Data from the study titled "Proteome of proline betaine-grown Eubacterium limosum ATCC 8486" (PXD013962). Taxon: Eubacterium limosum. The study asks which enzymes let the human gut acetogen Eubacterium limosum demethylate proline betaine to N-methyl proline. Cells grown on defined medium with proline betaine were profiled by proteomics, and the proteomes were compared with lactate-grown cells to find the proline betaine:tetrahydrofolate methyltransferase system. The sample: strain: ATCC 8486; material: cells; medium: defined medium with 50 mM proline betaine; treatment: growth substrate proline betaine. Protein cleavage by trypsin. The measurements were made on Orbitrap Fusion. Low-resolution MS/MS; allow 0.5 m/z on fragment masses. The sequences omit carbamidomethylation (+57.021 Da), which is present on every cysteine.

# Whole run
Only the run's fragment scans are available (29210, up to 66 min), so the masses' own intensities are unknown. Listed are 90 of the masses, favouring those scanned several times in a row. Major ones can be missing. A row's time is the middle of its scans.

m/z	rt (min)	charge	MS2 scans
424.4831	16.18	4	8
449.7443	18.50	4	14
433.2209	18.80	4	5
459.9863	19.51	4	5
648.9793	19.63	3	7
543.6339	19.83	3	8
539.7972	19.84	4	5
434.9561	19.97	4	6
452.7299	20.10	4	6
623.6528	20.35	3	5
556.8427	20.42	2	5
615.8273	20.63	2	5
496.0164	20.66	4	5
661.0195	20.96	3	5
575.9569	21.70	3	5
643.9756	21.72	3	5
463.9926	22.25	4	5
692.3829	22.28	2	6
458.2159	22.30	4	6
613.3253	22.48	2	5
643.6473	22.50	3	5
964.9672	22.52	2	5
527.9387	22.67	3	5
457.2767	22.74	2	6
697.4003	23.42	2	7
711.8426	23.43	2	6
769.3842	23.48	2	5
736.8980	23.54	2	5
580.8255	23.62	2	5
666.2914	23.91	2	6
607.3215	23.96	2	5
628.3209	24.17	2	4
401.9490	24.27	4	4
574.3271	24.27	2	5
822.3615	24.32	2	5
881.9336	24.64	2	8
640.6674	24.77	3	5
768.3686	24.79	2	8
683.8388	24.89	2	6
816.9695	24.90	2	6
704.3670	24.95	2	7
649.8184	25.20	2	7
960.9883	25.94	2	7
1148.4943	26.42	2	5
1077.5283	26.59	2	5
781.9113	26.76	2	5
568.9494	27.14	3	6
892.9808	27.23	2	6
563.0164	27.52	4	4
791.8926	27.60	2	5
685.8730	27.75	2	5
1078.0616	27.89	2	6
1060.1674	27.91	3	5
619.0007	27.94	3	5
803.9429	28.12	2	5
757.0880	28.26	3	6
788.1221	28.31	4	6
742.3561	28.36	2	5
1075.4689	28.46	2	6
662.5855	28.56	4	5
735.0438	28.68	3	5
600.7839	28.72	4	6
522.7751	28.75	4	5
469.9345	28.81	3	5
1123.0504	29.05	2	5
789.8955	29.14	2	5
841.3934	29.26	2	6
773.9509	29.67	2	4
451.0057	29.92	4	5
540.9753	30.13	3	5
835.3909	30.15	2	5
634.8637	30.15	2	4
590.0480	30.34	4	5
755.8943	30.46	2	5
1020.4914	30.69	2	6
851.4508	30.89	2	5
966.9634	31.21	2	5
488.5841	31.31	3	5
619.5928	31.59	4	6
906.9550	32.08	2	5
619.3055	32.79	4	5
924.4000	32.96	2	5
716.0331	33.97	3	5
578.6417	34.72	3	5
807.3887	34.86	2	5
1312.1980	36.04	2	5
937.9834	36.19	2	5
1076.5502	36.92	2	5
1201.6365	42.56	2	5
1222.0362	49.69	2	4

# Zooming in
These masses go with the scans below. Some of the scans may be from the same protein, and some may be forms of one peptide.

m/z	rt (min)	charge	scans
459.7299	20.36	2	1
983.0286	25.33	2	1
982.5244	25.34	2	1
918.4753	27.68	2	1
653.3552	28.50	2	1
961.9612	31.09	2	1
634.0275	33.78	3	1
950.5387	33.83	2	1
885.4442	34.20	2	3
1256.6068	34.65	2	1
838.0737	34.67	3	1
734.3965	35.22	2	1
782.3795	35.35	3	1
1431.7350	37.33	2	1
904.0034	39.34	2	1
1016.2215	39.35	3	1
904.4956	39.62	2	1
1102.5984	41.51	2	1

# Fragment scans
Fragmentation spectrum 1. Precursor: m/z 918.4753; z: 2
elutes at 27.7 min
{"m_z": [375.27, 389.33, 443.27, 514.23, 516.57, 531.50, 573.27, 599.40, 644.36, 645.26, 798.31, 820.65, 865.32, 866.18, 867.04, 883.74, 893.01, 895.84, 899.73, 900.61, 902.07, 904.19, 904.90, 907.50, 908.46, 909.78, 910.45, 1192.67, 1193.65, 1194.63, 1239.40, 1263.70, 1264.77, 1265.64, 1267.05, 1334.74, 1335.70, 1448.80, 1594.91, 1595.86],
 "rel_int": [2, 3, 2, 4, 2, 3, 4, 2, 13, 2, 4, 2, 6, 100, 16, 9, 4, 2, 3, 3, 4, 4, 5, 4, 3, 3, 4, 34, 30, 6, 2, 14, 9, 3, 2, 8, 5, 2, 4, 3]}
Sequences that fit:
1) LQFIAAPSTSGTASEVTR [0.90]
Fragment ions: 1192.67 is y12, 1193.65 is y12 isotope, 1263.70 is y13, 644.36 is b6 or y6-H2O, 1264.77 is y13 isotope, 1334.74 is y14, 1335.70 is y14 isotope, 1594.91 is y16, 907.50 is y9, 1595.86 is y16 isotope, 908.46 is y9 isotope, 389.33 is b3, 909.78 is precursor-H2O(2+), 820.65 is y8, 375.27 is y3

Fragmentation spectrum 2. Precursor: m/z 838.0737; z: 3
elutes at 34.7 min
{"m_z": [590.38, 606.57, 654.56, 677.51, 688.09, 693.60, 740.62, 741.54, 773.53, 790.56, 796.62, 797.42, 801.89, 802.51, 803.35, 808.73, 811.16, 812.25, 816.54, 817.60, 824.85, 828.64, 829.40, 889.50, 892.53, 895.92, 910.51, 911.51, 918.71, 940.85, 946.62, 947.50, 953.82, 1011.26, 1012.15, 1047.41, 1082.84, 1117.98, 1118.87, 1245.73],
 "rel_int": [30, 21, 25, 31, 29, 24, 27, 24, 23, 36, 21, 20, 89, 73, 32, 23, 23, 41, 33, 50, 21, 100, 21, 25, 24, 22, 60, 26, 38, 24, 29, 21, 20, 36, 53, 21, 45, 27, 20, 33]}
Sequences that fit:
1) TCEVYSGIGGNPTTGEVLSGLAAMK [0.90]
Fragment ions: 801.89 is y17(2+), 910.51 is b8, 1012.15 is y21(2+), 1082.84 is b22(2+), 812.25 is b16(2+), 918.71 is b18(2+), 790.56 is y8, 677.51 is y7, 590.38 is y6, 688.09 is y14(2+), 911.51 is b8 isotope, 889.50 is y9, 892.53 is b8-H2O, 773.53 is y16(2+) or y8-NH3, 1047.41 is b21(2+)

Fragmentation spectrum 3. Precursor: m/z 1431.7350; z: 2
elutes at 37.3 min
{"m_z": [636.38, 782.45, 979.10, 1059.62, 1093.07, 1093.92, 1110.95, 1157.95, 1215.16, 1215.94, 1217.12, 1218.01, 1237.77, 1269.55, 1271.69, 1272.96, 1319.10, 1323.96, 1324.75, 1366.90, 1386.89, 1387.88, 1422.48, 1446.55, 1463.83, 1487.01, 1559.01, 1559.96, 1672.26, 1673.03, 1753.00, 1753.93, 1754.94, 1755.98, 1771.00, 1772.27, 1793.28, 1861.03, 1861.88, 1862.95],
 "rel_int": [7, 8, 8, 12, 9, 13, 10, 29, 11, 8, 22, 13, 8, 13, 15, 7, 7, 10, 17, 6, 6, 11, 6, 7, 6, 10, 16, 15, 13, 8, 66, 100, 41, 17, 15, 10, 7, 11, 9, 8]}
Sequences that fit:
1) EFVGDEPFAVVLGDDIVYNPEKPALK picked at isotope +1 [0.90]
Fragment ions: 1753.93 is y16-NH3, 1753.00 is y16-H2O, 1754.94 is y16-NH3 isotope, 1157.95 is y21(2+), 1559.01 is y14, 1271.69 is y11, 1771.00 is y16, 1559.96 is y14 isotope, 1059.62 is y9, 1215.16 is y22(2+), 1093.07 is y20(2+), 782.45 is y7, 1422.48 is precursor-H2O(2+), 1366.90 is y25(2+), 1386.89 is y12

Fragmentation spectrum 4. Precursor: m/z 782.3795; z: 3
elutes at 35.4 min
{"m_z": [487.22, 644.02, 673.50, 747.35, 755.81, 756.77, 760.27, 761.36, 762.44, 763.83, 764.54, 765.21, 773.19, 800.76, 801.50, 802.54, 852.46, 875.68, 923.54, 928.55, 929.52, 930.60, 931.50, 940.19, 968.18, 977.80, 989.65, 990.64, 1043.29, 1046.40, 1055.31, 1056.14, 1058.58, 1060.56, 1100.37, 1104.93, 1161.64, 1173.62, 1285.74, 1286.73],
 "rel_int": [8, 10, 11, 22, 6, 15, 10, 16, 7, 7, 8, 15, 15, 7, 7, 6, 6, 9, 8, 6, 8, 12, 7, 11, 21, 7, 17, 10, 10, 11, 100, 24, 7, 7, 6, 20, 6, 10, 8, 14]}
Sequences that fit:
1) HVMVETGMDALTHAVESYINK [0.99]
Fragment ions: 1055.31 is y19(2+), 747.35 is b14(2+), 1104.93 is y20(2+), 989.65 is y18(2+), 673.50 is y12(2+), 940.19 is y17(2+), 1043.29 is b19(2+), 875.68 is y16(2+), 923.54 is y8, 1285.74 is b12, 1060.56 is y9, 1100.37 is b20(2+), 1161.64 is y10, 852.46 is y7

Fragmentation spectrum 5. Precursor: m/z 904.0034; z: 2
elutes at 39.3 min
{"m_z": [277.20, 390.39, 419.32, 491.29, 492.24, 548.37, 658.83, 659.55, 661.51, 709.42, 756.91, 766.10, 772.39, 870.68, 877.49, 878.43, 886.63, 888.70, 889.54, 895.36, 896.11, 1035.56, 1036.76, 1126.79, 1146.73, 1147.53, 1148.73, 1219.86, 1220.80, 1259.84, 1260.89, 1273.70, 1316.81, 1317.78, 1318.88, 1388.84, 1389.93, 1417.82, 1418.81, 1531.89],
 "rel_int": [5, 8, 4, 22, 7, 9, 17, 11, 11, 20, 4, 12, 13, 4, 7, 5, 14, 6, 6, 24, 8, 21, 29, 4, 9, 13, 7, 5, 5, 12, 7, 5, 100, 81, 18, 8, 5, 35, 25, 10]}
Sequences that fit:
1) YIITPAIFNILENTGK [0.99]
Fragment ions: 1316.81 is y12, 1317.78 is y12 isotope, 1417.82 is y13, 1418.81 is y13 isotope, 895.36 is precursor-H2O(2+), 491.29 is b4, 1035.56 is y9, 709.42 is y13(2+), 658.83 is y12(2+), 772.39 is b7, 766.10 is y14(2+), 1259.84 is b11, 659.55 is b6, 661.51 is y6, 548.37 is y5, 1146.73 is b10, 1388.84 is b12, 390.39 is b3, 1260.89 is b11 isotope, 492.24 is b4 isotope, 888.70 is y8, 1219.86 is y11, 1389.93 is b12 isotope, 277.20 is b2, 1220.80 is y11 isotope, 419.32 is y4, 870.68 is y8-H2O, 756.91 is y14-H2O(2+)

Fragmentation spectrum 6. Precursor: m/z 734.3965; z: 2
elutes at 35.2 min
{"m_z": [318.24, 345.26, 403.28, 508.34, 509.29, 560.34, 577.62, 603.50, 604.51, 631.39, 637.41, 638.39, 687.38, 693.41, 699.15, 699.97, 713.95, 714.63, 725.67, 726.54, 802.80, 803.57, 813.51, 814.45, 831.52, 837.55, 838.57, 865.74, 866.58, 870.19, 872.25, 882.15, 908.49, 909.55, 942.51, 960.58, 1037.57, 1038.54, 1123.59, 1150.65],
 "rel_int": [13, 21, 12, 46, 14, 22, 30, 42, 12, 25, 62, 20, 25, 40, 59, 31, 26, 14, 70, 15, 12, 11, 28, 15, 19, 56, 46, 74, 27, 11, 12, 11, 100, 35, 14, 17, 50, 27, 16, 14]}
Sequences that fit:
1) LGFLEATVEYGLR [0.99]
Fragment ions: 908.49 is y8, 725.67 is precursor-H2O(2+), 637.41 is y5, 837.55 is y7, 1037.57 is y9, 508.34 is y4, 909.55 is y8 isotope, 813.51 is b8-H2O, 1038.54 is y9 isotope, 631.39 is b6, 560.34 is b5, 345.26 is y3, 638.39 is y5 isotope, 831.52 is b8, 960.58 is b9, 1123.59 is b10, 814.45 is b8-H2O isotope, 509.29 is y4 isotope, 1150.65 is y10, 942.51 is b9-H2O, 318.24 is b3, 403.28 is a4

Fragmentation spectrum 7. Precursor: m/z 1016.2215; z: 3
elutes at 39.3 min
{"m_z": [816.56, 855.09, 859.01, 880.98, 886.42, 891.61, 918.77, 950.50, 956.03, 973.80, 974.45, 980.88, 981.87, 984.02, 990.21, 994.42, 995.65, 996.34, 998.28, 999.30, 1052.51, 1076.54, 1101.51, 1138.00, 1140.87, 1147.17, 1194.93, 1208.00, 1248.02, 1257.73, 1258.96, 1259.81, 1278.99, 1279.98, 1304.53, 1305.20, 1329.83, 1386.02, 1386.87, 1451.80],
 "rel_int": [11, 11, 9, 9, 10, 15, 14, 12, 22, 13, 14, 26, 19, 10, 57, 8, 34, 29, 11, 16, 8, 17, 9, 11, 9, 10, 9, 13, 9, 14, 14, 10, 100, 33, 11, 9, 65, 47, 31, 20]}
Sequences that fit:
1) YIITPAIFNILENTGKGAGGEIQLTDGLK [0.90]
Fragment ions: 1278.99 is y25(2+), 1386.02 is y27(2+), 1257.73 is b24(2+), 1138.00 is y22(2+), 1194.93 is y23(2+)

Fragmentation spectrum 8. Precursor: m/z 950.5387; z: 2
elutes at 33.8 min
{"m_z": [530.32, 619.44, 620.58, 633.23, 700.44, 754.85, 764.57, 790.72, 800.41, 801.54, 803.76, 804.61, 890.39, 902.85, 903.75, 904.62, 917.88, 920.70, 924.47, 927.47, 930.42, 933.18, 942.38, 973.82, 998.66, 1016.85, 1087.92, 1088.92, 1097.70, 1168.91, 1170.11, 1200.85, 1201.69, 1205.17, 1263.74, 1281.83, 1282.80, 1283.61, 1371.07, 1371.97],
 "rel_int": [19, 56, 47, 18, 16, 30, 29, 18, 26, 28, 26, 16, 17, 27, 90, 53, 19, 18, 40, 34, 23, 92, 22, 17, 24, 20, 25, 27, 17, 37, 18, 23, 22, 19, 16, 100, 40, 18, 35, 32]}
Sequences that fit:
1) FGTSHGLLNAVALPYVLK [0.99]
Fragment ions: 1281.83 is b13, 619.44 is y5, 1282.80 is b13 isotope, 1168.91 is b12, 1371.07 is y13, 927.47 is b9, 1371.97 is y13 isotope, 754.85 is y14(2+), 902.85 is y8, 803.76 is y7, 1087.92 is y10, 998.66 is b10, 1200.85 is y11, 530.32 is b5, 973.82 is y9, 1097.70 is b11, 1263.74 is b13-H2O, 804.61 is y7 isotope, 700.44 is b7

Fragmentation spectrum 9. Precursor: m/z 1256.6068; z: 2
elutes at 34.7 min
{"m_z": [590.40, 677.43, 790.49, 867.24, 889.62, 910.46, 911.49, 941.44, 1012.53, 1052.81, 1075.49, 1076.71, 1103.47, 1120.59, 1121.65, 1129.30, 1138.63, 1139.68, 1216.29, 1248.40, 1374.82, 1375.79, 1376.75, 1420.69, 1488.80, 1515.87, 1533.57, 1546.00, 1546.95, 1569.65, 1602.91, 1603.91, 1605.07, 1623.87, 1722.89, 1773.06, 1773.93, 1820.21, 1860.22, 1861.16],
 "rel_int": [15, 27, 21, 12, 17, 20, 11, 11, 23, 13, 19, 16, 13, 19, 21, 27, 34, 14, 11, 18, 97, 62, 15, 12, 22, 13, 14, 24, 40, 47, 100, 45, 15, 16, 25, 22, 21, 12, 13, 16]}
Same neutral mass as scan 2, in a different charge state and at about the same time. Shared peaks include that scan's b8, y6, y7, y8 and y9.
Sequences that fit:
1) TCEVYSGIGGNPTTGEVLSGLAAMK [0.90]
Fragment ions: 1602.91 is y17, 1374.82 is y14, 1375.79 is y14 isotope, 1603.91 is y17 isotope, 1138.63 is b11, 677.43 is y7, 1722.89 is b17, 1546.00 is y16, 1773.06 is y19, 1488.80 is y15, 1773.93 is y19 isotope, 1121.65 is b11-NH3, 790.49 is y8, 910.46 is b8, 1120.59 is b11-H2O, 889.62 is y9, 1861.16 is y20 isotope, 1623.87 is b16, 590.40 is y6, 1139.68 is b11 isotope, 1860.22 is y20, 1052.81 is y22-H2O(2+), 1420.69 is b14-NH3, 911.49 is b8 isotope

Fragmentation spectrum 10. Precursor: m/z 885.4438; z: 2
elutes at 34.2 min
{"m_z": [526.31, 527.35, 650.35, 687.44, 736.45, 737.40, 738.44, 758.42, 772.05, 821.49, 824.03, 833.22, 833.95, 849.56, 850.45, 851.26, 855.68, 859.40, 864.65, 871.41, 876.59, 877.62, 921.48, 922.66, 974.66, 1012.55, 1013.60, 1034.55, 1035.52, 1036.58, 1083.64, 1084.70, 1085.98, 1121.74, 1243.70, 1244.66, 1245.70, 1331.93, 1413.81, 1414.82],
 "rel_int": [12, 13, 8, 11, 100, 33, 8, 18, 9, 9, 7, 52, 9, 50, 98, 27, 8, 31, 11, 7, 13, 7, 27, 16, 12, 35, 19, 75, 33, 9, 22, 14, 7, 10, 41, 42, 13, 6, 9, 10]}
Sequences that fit:
1) GAVEGLCAYLPLSYEK [0.99]
Fragment ions: 736.45 is y6, 1034.55 is b10, 849.56 is y7, 1244.66 is b12, 1243.70 is y10, 1012.55 is y8, 1035.52 is b10 isotope, 737.40 is y6 isotope, 921.48 is b9, 1083.64 is y9, 1013.60 is y8 isotope, 758.42 is b8, 922.66 is b9 isotope, 1084.70 is y9 isotope, 527.35 is b6, 1245.70 is b12 isotope, 876.59 is precursor-H2O(2+), 526.31 is y4, 687.44 is b7, 1413.81 is y12, 772.05 is y13(2+), 821.49 is y14(2+)

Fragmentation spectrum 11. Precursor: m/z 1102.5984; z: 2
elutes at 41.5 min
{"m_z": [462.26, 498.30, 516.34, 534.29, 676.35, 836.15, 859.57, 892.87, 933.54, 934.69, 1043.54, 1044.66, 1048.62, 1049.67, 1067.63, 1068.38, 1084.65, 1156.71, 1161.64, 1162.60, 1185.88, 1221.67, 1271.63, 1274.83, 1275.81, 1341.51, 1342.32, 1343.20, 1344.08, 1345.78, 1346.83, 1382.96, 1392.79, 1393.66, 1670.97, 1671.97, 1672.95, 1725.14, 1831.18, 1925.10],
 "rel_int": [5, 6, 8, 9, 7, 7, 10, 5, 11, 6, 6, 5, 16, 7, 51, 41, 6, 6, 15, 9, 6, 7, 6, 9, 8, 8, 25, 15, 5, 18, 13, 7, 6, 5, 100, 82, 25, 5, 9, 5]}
Sequences that fit:
1) TTAFIPDIAILDGSLTLSMPK [0.90]
Fragment ions: 1670.97 is y16, 1671.97 is y16 isotope, 1345.78 is y13, 1048.62 is y10, 1161.64 is y11, 1346.83 is y13 isotope, 933.54 is y9, 859.57 is b8, 1162.60 is y11 isotope, 1274.83 is y12, 534.29 is b5, 1275.81 is y12 isotope, 516.34 is b5-H2O, 1049.67 is y10 isotope, 836.15 is y16(2+), 676.35 is y6, 1156.71 is b11, 1043.54 is b10, 934.69 is y9 isotope, 1271.63 is b12, 1725.14 is b17-H2O, 1044.66 is b10 isotope, 462.26 is y4

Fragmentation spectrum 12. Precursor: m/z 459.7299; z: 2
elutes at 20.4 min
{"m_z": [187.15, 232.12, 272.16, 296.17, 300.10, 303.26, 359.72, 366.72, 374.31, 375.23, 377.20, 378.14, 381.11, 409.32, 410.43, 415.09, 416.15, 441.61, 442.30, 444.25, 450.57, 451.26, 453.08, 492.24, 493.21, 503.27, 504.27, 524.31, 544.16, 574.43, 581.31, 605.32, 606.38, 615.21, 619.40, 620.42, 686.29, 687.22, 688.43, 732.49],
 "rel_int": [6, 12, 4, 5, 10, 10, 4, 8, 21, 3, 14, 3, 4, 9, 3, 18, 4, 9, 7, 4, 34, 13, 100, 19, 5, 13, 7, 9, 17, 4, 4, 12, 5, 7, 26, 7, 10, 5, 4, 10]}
Sequences that fit:
1) ADLDELSR [0.90]
Fragment ions: 450.57 is precursor-H2O(2+), 619.40 is y5, 415.09 is b4, 544.16 is b5, 300.10 is b3, 732.49 is y6, 366.72 is y6(2+), 620.42 is y5 isotope, 187.15 is b2, 416.15 is b4 isotope, 272.16 is a3

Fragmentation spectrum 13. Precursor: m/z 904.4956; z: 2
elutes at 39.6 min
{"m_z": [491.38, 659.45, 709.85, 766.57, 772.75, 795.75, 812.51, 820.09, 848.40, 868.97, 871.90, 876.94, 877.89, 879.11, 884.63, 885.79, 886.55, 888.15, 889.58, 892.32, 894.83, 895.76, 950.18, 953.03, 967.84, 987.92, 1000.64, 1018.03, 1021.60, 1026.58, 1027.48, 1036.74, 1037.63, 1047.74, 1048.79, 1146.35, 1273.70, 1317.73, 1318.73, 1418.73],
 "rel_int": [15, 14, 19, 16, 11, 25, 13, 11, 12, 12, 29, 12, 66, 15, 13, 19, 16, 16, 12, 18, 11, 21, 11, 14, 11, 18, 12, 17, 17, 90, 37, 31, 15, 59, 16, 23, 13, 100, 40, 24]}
Against scan 5, this peptide measures about 0.98 Da heavier. The peaks in common include scan 5's b4, b6, y13(2+) and y14(2+).
Sequences that fit:
1) YIITPAIFNILEN(deam)TGK [0.60]
2) YIITPAIFN(deam)ILENTGK [0.15]
3) something else [0.25]
Localization is not certain.
Fragment ions (best match): 1317.73 is y12, 1318.73 is y12 isotope, 1036.74 is y9, 1418.73 is y13, 895.76 is precursor-H2O(2+), 709.85 is y13(2+), 766.57 is y14(2+), 1037.63 is y9 isotope, 491.38 is b4, 659.45 is b6, 889.58 is y8

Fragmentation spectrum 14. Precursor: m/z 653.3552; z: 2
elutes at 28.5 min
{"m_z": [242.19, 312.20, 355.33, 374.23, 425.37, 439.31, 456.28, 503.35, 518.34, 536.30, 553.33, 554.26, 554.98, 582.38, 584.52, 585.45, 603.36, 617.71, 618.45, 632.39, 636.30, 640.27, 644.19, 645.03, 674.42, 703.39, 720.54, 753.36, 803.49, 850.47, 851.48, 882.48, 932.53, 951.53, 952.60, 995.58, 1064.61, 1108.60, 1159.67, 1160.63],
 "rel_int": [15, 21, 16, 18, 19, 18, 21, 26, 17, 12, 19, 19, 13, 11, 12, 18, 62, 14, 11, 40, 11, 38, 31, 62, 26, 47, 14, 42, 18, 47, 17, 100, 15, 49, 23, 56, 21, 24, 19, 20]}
Sequences that fit:
1) AAVITFAEENIK [0.99]
Fragment ions: 603.36 is b6, 951.53 is y8, 850.47 is y7, 703.39 is y6, 632.39 is y5, 644.19 is precursor-H2O(2+), 674.42 is b7, 503.35 is y4, 952.60 is y8 isotope, 1064.61 is y9, 456.28 is b5, 1159.67 is b11, 585.45 is b6-H2O, 439.31 is b5-NH3, 374.23 is y3, 803.49 is b8, 851.48 is y7 isotope, 355.33 is b4, 242.19 is b3, 932.53 is b9, 582.38 is y10(2+)

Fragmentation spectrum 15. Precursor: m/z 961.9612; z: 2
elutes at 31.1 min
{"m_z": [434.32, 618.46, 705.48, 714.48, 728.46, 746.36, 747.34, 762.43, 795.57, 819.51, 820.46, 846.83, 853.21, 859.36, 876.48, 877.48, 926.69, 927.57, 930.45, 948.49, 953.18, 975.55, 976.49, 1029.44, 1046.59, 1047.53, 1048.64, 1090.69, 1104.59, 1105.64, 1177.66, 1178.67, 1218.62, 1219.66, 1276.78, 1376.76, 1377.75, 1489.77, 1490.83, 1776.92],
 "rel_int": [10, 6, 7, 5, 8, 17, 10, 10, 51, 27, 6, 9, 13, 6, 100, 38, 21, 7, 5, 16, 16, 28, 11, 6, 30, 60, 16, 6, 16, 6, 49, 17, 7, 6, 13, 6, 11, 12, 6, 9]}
Sequences that fit:
1) AFDPDTVMAVGGGSAIDATK [0.99]
Fragment ions: 876.48 is y10, 1047.53 is b10, 795.57 is y17(2+), 1177.66 is y13, 1046.59 is y12, 975.55 is y11, 819.51 is y9, 926.69 is y19(2+), 746.36 is b7, 1178.67 is y13 isotope, 1048.64 is b10 isotope, 953.18 is precursor-H2O(2+), 1104.59 is b11, 948.49 is b9, 853.21 is y18(2+), 1276.78 is y14, 1489.77 is b16, 976.49 is y11 isotope, 1377.75 is y15, 762.43 is y8, 747.34 is b7 isotope, 434.32 is y4, 1776.92 is b19, 728.46 is b7-H2O, 705.48 is y7, 1218.62 is b13, 1219.66 is b13 isotope, 618.46 is y6, 1376.76 is b15, 1105.64 is b11 isotope, 859.36 is b8-H2O, 1490.83 is b16 isotope, 820.46 is y9 isotope, 1029.44 is b10-H2O, 930.45 is b9-H2O

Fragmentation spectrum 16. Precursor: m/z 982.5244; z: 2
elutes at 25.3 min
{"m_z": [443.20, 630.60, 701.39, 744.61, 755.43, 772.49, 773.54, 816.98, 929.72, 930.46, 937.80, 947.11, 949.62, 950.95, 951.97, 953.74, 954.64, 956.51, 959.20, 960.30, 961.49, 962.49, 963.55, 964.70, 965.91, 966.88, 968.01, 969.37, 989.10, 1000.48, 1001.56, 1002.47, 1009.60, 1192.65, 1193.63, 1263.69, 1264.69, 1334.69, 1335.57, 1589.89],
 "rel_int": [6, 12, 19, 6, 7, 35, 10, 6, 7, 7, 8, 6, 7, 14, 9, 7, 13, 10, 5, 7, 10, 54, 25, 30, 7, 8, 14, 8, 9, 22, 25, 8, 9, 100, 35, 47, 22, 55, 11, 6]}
Compared with scan 1, the neutral mass is about 128.10 Da heavier. Shared peaks include scan 1's y12, y13 and y14.
Sequences that fit:
1) KLQFIAAPSTSGTASEVTR [0.90]
Fragment ions: 1192.65 is y12, 1334.69 is y14, 1263.69 is y13, 1193.63 is y12 isotope, 772.49 is b7, 1264.69 is y13 isotope, 701.39 is b6, 630.60 is b5, 1335.57 is y14 isotope, 956.51 is b9, 773.54 is b7 isotope, 755.43 is b7-NH3, 1589.89 is b16, 744.61 is a7

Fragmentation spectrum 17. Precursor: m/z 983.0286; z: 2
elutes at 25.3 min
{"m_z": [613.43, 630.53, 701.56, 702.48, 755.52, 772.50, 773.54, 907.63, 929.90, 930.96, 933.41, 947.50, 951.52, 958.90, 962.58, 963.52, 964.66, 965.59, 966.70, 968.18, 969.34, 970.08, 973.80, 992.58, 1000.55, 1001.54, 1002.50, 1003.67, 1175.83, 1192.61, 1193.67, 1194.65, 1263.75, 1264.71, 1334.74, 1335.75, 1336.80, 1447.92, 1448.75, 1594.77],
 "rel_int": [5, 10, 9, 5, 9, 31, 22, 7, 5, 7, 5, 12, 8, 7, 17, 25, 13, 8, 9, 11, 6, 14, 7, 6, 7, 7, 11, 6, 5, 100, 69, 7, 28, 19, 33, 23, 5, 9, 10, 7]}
Sequences that fit:
1) KLQFIAAPSTSGTASEVTR picked at isotope +1 [0.90]
Fragment ions: 1192.61 is y12, 1193.67 is y12 isotope, 1334.74 is y14, 772.50 is b7, 1263.75 is y13, 1335.75 is y14 isotope, 1264.71 is y13 isotope, 1448.75 is y15 isotope, 630.53 is b5, 1447.92 is y15, 755.52 is b7-NH3, 701.56 is b6, 907.63 is y9, 1594.77 is y16, 973.80 is precursor-H2O(2+), 613.43 is b5-NH3, 702.48 is b6 isotope

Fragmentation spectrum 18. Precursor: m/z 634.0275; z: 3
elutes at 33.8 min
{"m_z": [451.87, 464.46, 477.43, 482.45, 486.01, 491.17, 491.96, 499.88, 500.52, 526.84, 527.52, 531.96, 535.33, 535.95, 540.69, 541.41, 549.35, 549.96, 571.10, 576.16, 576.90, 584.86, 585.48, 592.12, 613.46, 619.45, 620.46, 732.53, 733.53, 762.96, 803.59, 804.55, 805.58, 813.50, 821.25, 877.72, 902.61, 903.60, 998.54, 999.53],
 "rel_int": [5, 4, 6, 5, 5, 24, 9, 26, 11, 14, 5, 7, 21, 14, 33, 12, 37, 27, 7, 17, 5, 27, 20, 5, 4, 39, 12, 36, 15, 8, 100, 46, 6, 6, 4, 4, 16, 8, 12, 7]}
The same neutral mass as scan 8, at another charge and at about the same time. Shared peaks include that scan's b10, y5, y7 and y8.
Sequences that fit:
1) FGTSHGLLNAVALPYVLK [0.90]
Fragment ions: 803.59 is y7, 804.55 is y7 isotope, 619.45 is y5, 549.35 is b11(2+), 732.53 is y6, 584.86 is b12(2+), 499.88 is b10(2+), 902.61 is y8, 733.53 is y6 isotope, 620.46 is y5 isotope, 998.54 is b10, 903.60 is y8 isotope, 999.53 is b10 isotope, 813.50 is b8, 451.87 is y8(2+), 821.25 is b16(2+), 464.46 is b9(2+)

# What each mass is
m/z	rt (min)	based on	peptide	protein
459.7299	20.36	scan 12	ADLDELSR	Alcohol dehydrogenase (A0AAC9QV87)
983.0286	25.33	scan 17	KLQFIAAPSTSGTASEVTR picked at isotope +1	Alcohol dehydrogenase (A0AAC9QV87)
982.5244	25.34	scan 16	KLQFIAAPSTSGTASEVTR	Alcohol dehydrogenase (A0AAC9QV87)
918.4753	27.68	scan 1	LQFIAAPSTSGTASEVTR	Alcohol dehydrogenase (A0AAC9QV87)
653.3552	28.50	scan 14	AAVITFAEENIK	Alcohol dehydrogenase (A0AAC9QV87)
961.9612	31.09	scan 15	AFDPDTVMAVGGGSAIDATK	Alcohol dehydrogenase (A0AAC9QV87)
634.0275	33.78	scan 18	FGTSHGLLNAVALPYVLK	Alcohol dehydrogenase (A0AAC9QV87)
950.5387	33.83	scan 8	FGTSHGLLNAVALPYVLK	Alcohol dehydrogenase (A0AAC9QV87)
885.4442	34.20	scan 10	GAVEGLCAYLPLSYEK	Alcohol dehydrogenase (A0AAC9QV87)
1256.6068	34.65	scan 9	TCEVYSGIGGNPTTGEVLSGLAAMK	Alcohol dehydrogenase (A0AAC9QV87)
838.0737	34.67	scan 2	TCEVYSGIGGNPTTGEVLSGLAAMK	Alcohol dehydrogenase (A0AAC9QV87)
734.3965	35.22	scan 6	LGFLEATVEYGLR	UTP--glucose-1-phosphate uridylyltransferase (A0AAC9W2P6)
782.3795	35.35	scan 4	HVMVETGMDALTHAVESYINK	Alcohol dehydrogenase (A0AAC9QV87)
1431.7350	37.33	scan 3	EFVGDEPFAVVLGDDIVYNPEKPALK picked at isotope +1	UTP--glucose-1-phosphate uridylyltransferase (A0AAC9W2P6)
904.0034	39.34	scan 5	YIITPAIFNILENTGK	UTP--glucose-1-phosphate uridylyltransferase (A0AAC9W2P6)
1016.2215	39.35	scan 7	YIITPAIFNILENTGKGAGGEIQLTDGLK	UTP--glucose-1-phosphate uridylyltransferase (A0AAC9W2P6)
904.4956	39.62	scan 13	YIITPAIFNILEN(deam)TGK (uncertain)	UTP--glucose-1-phosphate uridylyltransferase (A0AAC9W2P6), if the peptide is right
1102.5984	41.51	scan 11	TTAFIPDIAILDGSLTLSMPK	Alcohol dehydrogenase (A0AAC9QV87)

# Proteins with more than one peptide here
- Scans 1, 2, 4, 8, 9, 10, 11, 12, 14, 15, 16, 17 and 18: 10 peptides of Alcohol dehydrogenase (B2M23_12405, A0AAC9QV87). These scans cover residues 57-101, 128-158, 163-204, 216-231, 270-287 and 297-304 of its 379 residues.
- Scans 3, 5, 6 and 7: 4 peptides of UTP--glucose-1-phosphate uridylyltransferase (B2M23_05960, A0AAC9W2P6). These scans cover residues 118-143, 207-235 and 259-271 of its 290 residues. Scan 13 may belong here too.